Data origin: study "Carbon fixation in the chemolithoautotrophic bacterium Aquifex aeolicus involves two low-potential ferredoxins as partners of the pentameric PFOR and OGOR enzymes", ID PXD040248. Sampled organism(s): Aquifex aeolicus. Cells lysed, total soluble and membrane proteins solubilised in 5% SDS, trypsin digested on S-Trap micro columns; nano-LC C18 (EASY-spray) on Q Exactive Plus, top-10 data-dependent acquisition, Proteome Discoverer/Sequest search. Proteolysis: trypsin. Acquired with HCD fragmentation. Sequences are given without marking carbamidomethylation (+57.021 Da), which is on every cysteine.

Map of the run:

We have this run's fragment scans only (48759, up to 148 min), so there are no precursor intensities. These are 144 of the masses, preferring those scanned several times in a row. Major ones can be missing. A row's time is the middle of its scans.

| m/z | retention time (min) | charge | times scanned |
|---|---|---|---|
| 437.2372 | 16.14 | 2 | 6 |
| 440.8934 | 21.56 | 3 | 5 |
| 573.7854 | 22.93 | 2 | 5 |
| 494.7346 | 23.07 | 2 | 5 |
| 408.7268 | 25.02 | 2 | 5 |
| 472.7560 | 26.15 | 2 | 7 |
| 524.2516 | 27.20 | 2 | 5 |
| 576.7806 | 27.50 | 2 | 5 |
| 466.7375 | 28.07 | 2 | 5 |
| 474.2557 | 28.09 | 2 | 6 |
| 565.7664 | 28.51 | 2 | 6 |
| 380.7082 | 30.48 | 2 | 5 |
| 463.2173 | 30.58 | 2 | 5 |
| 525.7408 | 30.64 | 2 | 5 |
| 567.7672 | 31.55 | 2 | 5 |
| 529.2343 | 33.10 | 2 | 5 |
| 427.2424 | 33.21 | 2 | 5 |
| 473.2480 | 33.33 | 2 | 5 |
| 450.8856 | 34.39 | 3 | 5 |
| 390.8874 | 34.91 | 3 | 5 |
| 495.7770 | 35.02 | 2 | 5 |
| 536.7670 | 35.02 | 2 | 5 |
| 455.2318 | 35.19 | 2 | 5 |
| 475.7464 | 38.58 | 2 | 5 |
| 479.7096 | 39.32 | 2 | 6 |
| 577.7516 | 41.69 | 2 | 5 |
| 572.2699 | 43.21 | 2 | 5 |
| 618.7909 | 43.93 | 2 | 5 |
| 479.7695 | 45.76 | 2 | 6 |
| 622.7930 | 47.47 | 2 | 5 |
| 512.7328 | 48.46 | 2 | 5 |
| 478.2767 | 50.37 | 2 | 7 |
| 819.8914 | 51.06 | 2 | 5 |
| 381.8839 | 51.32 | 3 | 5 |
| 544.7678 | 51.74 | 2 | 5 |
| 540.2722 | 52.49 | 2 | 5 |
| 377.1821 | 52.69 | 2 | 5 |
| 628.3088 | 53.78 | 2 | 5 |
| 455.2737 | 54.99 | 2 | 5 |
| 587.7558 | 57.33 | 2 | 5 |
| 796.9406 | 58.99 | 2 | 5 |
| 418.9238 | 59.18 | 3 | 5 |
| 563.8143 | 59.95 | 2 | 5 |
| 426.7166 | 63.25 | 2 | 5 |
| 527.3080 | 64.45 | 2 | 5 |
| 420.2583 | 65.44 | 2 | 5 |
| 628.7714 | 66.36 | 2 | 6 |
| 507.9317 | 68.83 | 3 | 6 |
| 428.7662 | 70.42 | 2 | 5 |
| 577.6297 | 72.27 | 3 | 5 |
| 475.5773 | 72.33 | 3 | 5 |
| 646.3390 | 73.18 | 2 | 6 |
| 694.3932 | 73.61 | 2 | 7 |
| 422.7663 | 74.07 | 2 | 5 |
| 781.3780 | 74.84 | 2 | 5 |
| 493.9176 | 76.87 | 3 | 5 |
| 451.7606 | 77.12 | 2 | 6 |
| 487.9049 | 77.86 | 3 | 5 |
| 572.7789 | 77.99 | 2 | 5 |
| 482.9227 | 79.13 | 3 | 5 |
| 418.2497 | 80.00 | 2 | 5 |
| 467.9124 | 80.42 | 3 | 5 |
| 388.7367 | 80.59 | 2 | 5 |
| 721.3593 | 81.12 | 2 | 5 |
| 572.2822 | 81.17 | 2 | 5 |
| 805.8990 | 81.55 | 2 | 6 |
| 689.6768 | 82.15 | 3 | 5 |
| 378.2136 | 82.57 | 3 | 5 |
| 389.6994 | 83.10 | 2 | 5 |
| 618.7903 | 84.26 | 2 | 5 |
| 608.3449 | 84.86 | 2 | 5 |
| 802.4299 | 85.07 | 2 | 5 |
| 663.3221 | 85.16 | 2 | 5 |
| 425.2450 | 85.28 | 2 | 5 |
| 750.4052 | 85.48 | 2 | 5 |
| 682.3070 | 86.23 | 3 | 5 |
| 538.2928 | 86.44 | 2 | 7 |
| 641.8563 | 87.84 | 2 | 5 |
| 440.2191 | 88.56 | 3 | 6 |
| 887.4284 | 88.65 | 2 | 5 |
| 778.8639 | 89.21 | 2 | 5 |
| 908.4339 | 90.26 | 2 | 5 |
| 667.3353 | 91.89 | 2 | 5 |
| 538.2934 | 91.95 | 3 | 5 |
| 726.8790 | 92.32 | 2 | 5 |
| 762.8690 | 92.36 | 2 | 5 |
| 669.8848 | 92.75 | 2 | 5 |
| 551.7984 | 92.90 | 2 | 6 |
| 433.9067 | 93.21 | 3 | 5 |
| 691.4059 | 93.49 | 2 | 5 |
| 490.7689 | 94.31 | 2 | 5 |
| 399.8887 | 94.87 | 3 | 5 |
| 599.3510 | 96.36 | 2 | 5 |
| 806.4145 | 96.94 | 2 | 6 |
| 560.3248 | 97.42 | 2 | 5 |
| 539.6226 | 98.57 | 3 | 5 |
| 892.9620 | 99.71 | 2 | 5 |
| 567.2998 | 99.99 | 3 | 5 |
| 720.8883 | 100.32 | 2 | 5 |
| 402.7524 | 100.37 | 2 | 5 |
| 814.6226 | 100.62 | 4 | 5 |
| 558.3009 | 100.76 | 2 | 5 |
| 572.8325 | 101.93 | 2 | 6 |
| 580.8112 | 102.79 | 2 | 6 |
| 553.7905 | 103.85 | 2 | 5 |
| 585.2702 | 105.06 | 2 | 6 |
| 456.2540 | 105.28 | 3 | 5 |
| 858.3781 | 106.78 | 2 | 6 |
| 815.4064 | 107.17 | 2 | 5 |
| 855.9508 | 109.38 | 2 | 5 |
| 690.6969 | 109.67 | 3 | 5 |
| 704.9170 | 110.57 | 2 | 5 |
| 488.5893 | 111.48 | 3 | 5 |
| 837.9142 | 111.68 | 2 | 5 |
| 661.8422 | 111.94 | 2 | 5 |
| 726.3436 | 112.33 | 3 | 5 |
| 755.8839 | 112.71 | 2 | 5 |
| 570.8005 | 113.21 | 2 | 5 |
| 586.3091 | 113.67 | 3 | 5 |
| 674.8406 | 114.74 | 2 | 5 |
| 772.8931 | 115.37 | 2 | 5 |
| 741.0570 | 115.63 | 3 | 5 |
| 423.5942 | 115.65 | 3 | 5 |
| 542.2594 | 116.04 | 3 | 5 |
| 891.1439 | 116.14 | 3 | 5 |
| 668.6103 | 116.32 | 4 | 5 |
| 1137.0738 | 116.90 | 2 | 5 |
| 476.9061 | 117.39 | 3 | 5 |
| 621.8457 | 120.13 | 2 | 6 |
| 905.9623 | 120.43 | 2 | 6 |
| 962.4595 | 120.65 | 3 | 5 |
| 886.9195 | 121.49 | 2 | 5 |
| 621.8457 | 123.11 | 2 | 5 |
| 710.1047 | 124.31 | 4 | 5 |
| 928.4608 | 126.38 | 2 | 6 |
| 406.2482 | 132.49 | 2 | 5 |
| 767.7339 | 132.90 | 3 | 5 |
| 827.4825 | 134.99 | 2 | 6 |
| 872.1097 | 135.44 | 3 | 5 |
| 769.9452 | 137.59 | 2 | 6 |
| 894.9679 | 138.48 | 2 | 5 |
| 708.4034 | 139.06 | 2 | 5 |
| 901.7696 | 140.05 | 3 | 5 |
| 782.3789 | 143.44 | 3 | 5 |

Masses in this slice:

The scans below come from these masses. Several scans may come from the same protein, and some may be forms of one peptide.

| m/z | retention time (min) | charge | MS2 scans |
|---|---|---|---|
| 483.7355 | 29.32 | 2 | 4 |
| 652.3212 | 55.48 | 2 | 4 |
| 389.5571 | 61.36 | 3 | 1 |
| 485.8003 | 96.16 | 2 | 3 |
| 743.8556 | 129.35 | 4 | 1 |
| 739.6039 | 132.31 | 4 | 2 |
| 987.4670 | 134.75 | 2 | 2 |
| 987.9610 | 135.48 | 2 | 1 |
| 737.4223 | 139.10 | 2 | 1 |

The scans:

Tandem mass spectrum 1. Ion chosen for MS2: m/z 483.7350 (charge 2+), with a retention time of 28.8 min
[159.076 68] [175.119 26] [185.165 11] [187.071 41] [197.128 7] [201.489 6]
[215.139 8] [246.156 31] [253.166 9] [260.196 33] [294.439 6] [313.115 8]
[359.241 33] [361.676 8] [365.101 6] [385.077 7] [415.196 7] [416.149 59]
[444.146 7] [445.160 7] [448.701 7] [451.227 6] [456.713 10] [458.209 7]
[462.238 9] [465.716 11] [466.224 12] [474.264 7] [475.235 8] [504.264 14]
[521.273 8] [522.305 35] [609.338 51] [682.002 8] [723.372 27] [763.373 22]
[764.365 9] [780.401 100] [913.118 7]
Best match: GEGNSYLAR
Est. probability: 99%
Alternatives: nothing close
Fragment ions: 175.119 y1, 246.156 y2, 359.241 y3, 522.305 y4, 609.338 y5, 723.372 y6, 780.401 y7, 187.071 b2, 445.160 b5, 763.373 y7-NH3, 159.076 a2

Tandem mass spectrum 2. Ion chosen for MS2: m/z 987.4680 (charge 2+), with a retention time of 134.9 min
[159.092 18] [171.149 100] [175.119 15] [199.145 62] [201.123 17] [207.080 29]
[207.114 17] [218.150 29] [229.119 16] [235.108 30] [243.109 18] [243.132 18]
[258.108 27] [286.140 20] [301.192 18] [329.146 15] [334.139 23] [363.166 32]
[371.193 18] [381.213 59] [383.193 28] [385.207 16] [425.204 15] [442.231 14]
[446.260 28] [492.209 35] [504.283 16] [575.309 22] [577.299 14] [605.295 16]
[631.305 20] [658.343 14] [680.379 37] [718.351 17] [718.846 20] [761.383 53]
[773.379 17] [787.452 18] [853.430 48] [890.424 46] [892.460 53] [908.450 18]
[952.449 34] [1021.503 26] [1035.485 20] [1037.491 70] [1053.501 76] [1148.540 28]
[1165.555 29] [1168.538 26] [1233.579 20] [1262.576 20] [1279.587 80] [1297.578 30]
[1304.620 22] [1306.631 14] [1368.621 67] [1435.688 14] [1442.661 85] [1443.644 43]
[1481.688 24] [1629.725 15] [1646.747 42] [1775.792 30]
Best match: VVEGFYNQFEWEDIAK
Est. probability: 99%
Alternatives: nothing close
Fragment ions: 218.150 y2, 446.260 y4, 575.309 y5, 761.383 y6, 890.424 y7, 1037.491 y8, 1165.555 y9, 1279.587 y10, 1442.661 y11, 1646.747 y13, 1775.792 y14, 199.145 b2, 385.207 b4, 201.123 y2-NH3, 1262.576 y10-NH3, 1629.725 y13-NH3, 171.149 a2, 229.119 VE internal, 243.109 NQ internal, 286.140 VEG internal, 334.139 EGF internal, 159.092 Imm-W

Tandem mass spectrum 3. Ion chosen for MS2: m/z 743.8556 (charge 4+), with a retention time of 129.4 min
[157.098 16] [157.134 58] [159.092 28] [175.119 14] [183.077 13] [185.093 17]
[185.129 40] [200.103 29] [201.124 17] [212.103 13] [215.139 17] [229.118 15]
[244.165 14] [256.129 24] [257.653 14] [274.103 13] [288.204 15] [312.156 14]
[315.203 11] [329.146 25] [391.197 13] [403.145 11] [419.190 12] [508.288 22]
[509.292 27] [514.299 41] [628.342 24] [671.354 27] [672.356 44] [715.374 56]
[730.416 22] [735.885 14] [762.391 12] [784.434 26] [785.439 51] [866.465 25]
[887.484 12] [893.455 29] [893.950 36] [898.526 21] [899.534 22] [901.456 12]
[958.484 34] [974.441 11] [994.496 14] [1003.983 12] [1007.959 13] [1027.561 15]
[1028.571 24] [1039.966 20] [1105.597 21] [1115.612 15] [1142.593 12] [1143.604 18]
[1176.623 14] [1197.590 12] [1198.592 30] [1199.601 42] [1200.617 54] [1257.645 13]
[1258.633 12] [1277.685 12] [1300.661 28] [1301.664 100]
Best match: SPAYFTILPEMHHNEVM(ox)GWSNPELR with an M+1 precursor
Est. probability: 60%
Alternatives: SPAYFTILPEM(ox)HHNEVMGWSNPELR with an M+1 precursor (25%)
Fragment ions for the leading candidate: 175.119 y1, 288.204 y2, 514.299 y4, 257.653 y4 2+, 628.342 y5, 715.374 y6, 901.456 y7, 958.484 y8, 1039.966 y17 2+, 185.093 b2, 256.129 b3, 419.190 b4, 1007.959 y17-CH4SO 2+, 157.098 a2, 391.197 a4, 159.092 Imm-W

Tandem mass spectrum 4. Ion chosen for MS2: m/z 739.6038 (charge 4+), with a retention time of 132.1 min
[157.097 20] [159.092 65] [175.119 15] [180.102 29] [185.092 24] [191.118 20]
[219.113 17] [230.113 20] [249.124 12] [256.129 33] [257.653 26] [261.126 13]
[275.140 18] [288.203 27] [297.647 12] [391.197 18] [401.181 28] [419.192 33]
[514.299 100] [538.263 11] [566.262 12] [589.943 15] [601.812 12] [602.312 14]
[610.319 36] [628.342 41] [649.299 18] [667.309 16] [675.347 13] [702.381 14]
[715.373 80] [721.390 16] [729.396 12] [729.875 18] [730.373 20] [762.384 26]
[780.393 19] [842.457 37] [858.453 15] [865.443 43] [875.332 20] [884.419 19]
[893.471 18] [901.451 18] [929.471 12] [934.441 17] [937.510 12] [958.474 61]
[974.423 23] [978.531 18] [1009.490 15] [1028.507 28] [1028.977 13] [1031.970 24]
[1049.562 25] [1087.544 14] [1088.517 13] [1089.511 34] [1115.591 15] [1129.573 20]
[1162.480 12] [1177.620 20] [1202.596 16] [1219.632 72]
Best match: SPAYFTILPEMHHNEVMGWSNPELR
Est. probability: 99%
Alternatives: nothing close
Fragment ions: 175.119 y1, 288.203 y2, 514.299 y4, 257.653 y4 2+, 628.342 y5, 715.373 y6, 901.451 y7, 958.474 y8, 1089.511 y9, 1031.970 y17 2+, 1088.517 y18 2+, 185.092 b2, 256.129 b3, 419.192 b4, 566.262 b5, 667.309 b6, 780.393 b7, 893.471 b8, 884.419 b15 2+, 589.943 b15 3+, 401.181 b4-H2O, 649.299 b6-H2O, 762.384 b7-H2O, 157.097 a2, 391.197 a4, 538.263 a5, 249.124 FT internal, 159.092 Imm-W
Another precursor seems to contribute: TQIGSTINNLQAIYDAQAVAK (3+, m/z 740.39): 230.113 b2, 702.381 y7, 865.443 y8, 929.471 b9, 978.531 y9, 1049.562 y10, 1177.620 y11

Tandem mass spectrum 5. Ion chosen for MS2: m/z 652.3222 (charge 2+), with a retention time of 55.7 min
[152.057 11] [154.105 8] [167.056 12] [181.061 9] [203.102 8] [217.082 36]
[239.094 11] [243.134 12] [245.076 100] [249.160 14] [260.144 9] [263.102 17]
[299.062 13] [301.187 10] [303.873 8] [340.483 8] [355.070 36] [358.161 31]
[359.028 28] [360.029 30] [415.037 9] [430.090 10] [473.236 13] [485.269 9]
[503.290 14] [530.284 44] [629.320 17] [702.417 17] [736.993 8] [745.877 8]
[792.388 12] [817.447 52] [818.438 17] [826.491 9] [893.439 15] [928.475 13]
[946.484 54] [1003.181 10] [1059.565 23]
Best match: DELEDAKENLK
Est. probability: 99%
Alternatives: nothing close
Fragment ions: 503.290 y4, 702.417 y6, 817.447 y7, 946.484 y8, 1059.565 y9, 530.284 y9 2+, 245.076 b2, 358.161 b3, 485.269 y4-H2O, 928.475 y8-H2O, 217.082 a2, 243.134 EL internal

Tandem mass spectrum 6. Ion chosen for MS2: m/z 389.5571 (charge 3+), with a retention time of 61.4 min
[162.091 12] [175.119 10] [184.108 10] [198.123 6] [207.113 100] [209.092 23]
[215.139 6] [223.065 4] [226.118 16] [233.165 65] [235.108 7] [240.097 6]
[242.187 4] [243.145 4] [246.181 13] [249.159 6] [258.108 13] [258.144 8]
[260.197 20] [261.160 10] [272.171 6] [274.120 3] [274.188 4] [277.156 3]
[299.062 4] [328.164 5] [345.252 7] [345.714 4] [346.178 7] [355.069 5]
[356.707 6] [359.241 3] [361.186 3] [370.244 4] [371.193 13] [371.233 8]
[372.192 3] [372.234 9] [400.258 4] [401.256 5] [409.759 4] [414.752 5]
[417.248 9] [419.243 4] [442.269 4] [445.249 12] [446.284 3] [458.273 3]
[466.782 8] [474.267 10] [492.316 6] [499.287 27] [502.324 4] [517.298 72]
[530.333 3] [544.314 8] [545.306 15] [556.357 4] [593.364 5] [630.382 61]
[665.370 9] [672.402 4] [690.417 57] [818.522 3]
Best match: SFNKPTFVVK
Est. probability: 99%
Alternatives: nothing close
Fragment ions: 246.181 y2, 345.252 y3, 492.316 y4, 593.364 y5, 690.417 y6, 345.714 y6 2+, 818.522 y7, 409.759 y7 2+, 466.782 y8 2+, 235.108 b2, 672.402 y6-H2O, 458.273 y8-NH3 2+, 207.113 a2, 328.164 PTF-H2O internal, 346.178 PTF internal, 474.267 KPTF internal, 544.314 PTFVV internal

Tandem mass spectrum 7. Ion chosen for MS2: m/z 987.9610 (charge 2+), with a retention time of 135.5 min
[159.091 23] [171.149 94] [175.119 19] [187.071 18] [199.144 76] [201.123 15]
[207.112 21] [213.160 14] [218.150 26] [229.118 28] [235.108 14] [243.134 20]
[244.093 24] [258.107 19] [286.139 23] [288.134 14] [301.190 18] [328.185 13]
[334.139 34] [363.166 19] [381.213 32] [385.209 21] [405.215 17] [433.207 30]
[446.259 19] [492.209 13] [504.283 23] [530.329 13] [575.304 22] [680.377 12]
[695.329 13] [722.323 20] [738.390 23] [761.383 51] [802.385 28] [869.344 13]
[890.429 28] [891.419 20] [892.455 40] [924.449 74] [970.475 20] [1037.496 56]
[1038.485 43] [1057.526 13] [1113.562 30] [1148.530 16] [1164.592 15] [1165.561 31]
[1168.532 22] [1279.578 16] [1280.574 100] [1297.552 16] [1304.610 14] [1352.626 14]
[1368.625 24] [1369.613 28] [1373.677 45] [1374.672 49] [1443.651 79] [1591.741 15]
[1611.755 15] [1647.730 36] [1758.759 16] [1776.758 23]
Relative to scan 2, this peptide measures about 0.99 Da heavier. Recurring here: that scan's b4, y2, y4, y5, y6, y7, y8 and y9. Shifted by that mass: scan 2's y10 to 1280.574, y11 to 1443.651, y13 to 1647.730, y14 to 1776.758.
Best match: VVEGFYN(deam)QFEWEDIAK
Est. probability: 98%
Alternatives: nothing close
Fragment ions: 218.150 y2, 446.259 y4, 575.304 y5, 761.383 y6, 890.429 y7, 1037.496 y8, 1165.561 y9, 1280.574 y10, 1443.651 y11, 722.323 y11 2+, 1647.730 y13, 1776.758 y14, 199.144 b2, 328.185 b3, 385.209 b4, 695.329 b6, 201.123 y2-NH3, 1148.530 y9-NH3, 1758.759 y14-H2O, 171.149 a2, 187.071 EG internal, 229.118 VE internal, 244.093 N(deam)Q internal, 286.139 VEG internal, 334.139 EGF internal, 433.207 VEGF internal, 159.091 Imm-W

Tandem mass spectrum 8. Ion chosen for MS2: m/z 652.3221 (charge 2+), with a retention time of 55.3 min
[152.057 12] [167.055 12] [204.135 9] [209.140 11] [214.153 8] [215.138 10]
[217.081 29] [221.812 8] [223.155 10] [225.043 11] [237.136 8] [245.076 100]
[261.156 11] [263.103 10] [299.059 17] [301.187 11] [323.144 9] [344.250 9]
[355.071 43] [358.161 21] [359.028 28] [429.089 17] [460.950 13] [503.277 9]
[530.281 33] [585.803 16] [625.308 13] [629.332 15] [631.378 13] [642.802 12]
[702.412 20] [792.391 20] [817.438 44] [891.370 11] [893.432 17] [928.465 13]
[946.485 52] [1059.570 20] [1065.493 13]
Same precursor as scan 5 and at about the same time. Recurring here: that scan's b2, b3, y4, y6, y7, y8, y9 and y9 2+.
Best match: DELEDAKENLK
Est. probability: 99%
Alternatives: nothing close
Fragment ions: 503.277 y4, 631.378 y5, 702.412 y6, 817.438 y7, 946.485 y8, 1059.570 y9, 530.281 y9 2+, 245.076 b2, 358.161 b3, 928.465 y8-H2O, 585.803 y10-H2O 2+, 217.081 a2

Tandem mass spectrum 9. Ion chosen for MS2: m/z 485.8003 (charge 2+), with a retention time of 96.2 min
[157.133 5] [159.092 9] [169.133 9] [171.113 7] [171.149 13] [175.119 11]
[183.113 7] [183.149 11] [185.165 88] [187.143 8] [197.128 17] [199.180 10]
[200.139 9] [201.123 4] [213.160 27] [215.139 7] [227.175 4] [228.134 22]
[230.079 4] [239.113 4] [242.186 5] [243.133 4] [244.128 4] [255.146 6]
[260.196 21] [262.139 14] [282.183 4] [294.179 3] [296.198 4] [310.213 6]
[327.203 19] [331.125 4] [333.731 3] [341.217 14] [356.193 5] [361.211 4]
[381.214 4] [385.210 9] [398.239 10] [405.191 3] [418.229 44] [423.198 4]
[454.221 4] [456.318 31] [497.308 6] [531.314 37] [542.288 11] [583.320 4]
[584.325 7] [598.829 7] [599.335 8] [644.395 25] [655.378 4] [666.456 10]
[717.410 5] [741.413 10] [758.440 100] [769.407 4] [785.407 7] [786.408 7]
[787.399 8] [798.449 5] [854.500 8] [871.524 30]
Best match: VLNLLGVDK
Est. probability: 99%
Alternatives: nothing close
Fragment ions: 262.139 y2, 361.211 y3, 418.229 y4, 531.314 y5, 644.395 y6, 758.440 y7, 871.524 y8, 213.160 b2, 327.203 b3, 244.128 y2-H2O, 741.413 y7-NH3, 854.500 y8-NH3, 185.165 a2, 171.113 LG internal, 199.180 LL-CO internal, 200.139 LN-CO internal, 227.175 LL internal, 228.134 LN internal, 341.217 LNL internal, 385.210 LGVD internal, 398.239 NLLG internal

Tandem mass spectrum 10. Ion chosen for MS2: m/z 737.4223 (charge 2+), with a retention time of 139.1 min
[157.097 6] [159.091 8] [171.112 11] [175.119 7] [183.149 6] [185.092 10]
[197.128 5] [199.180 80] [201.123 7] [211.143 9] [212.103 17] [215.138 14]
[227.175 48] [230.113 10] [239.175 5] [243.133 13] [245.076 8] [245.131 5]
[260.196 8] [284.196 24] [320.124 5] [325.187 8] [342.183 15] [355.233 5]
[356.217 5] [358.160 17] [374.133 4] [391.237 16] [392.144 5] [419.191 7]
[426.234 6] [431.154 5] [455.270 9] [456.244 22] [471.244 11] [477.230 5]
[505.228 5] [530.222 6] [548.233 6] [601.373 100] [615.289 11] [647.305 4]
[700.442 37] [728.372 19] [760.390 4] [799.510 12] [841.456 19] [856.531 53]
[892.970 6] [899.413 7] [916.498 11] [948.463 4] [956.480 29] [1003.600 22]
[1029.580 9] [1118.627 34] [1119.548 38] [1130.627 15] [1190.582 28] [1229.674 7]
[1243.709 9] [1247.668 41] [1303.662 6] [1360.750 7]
Best match: ILEDFGVVPIMLK
Est. probability: 99%
Alternatives: nothing close
Fragment ions: 260.196 y2, 391.237 y3, 601.373 y5, 700.442 y6, 799.510 y7, 856.531 y8, 1003.600 y9, 1118.627 y10, 1247.668 y11, 1360.750 y12, 227.175 b2, 356.217 b3, 471.244 b4, 199.180 a2, 157.097 GV internal, 183.149 PI-CO internal, 197.128 VP internal, 211.143 PI internal, 215.138 LE-CO internal, 243.133 LE internal, 245.076 ED internal, 245.131 IM internal, 320.124 DFG internal, 342.183 PIM internal, 358.160 LED internal, 374.133 EDF-H2O internal, 392.144 EDF internal, 419.191 DFGV internal, 455.270 PIML internal, 505.228 LEDF internal

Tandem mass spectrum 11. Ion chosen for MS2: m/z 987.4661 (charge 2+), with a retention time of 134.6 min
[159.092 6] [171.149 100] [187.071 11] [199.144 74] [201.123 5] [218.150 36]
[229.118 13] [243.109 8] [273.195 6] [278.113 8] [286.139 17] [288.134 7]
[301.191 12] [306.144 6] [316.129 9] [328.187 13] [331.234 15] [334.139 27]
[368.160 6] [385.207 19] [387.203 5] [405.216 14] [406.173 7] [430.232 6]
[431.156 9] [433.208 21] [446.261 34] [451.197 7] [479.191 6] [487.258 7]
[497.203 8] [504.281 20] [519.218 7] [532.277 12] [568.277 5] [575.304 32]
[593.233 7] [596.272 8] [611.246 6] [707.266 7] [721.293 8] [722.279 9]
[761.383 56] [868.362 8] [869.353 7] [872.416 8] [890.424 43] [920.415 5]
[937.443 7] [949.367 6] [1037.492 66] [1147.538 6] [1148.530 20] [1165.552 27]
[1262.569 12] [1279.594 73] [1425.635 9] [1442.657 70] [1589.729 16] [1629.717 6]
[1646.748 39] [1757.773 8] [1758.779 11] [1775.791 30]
The same precursor as scan 2 and at about the same time. Shared peaks include that scan's y6, y7, y8, y9, y10, y11, y13 and y14.
Best match: VVEGFYNQFEWEDIAK
Est. probability: 99%
Alternatives: nothing close
Fragment ions: 218.150 y2, 331.234 y3, 446.261 y4, 575.304 y5, 761.383 y6, 890.424 y7, 1037.492 y8, 1165.552 y9, 1279.594 y10, 1442.657 y11, 1589.729 y12, 1646.748 y13, 1775.791 y14, 199.144 b2, 328.187 b3, 385.207 b4, 532.277 b5, 937.443 b8, 201.123 y2-NH3, 872.416 y7-H2O, 1147.538 y9-H2O, 1148.530 y9-NH3, 1262.569 y10-NH3, 1425.635 y11-NH3, 1629.717 y13-NH3, 1757.773 y14-H2O, 1758.779 y14-NH3, 920.415 b8-NH3, 171.149 a2, 504.281 a5, 187.071 EG internal, 229.118 VE internal, 243.109 NQ internal, 278.113 YN internal, 286.139 VEG internal, 288.134 EW-CO internal, 316.129 EW internal, 334.139 EGF internal, 368.160 GFY internal, 406.173 YNQ internal, 431.156 WED internal, 433.208 VEGF internal, 497.203 EGFY internal, 519.218 NQFE internal, 159.092 Imm-W

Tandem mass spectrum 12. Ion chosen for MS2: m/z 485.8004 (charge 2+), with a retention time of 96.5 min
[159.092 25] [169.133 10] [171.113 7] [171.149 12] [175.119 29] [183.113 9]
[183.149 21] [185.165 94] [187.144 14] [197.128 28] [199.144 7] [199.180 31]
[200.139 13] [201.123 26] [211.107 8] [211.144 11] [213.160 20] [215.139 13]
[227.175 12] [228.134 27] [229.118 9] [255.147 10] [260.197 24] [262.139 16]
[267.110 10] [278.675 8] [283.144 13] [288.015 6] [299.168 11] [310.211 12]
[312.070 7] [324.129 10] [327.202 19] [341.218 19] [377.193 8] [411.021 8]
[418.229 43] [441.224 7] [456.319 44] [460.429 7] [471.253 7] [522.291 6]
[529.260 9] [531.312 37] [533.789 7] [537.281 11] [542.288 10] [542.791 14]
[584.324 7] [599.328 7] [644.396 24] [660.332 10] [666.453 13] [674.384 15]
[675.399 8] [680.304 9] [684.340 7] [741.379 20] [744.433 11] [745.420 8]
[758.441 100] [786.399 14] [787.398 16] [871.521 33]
Same precursor as scan 9 and at about the same time. The peaks in common include scan 9's b2, b3, y2, y4, y5, y6, y7 and y8.
Best match: VLNLLGVDK
Est. probability: 99%
Alternatives: nothing close
Fragment ions: 262.139 y2, 418.229 y4, 531.312 y5, 644.396 y6, 758.441 y7, 871.521 y8, 213.160 b2, 327.202 b3, 185.165 a2, 341.218 LNL internal
Another precursor seems to contribute: LKDNLSDPIPVLK (3+, m/z 484.62): 260.197 y2, 456.319 y4, 471.253 b4, 666.453 y6, 786.399 b7

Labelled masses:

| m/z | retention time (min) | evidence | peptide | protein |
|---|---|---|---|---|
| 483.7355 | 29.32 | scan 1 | GEGNSYLAR | aq_750 |
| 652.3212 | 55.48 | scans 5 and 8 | DELEDAKENLK | aq_750 |
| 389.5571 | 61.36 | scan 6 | SFNKPTFVVK | aq_750 |
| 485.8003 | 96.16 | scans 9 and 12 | VLNLLGVDK | aq_750 |
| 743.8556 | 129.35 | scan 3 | SPAYFTILPEMHHNEVM(ox)GWSNPELR with an M+1 precursor (site uncertain) | aq_750 |
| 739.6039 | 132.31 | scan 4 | SPAYFTILPEMHHNEVMGWSNPELR | aq_750 |
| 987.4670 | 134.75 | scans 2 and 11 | VVEGFYNQFEWEDIAK | aq_750 |
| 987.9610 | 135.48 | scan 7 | VVEGFYN(deam)QFEWEDIAK | aq_750 |
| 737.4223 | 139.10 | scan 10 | ILEDFGVVPIMLK | aq_750 |

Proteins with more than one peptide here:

- Scans 1, 2, 3, 4, 5, 6, 7, 8, 9, 10, 11 and 12: 7 peptides of Bifunctional phosphoglucose/phosphomannose isomerase (aq_750, O66954). These scans cover residues 7-22, 53-62, 142-161, 208-232 and 259-280 of its 320 residues.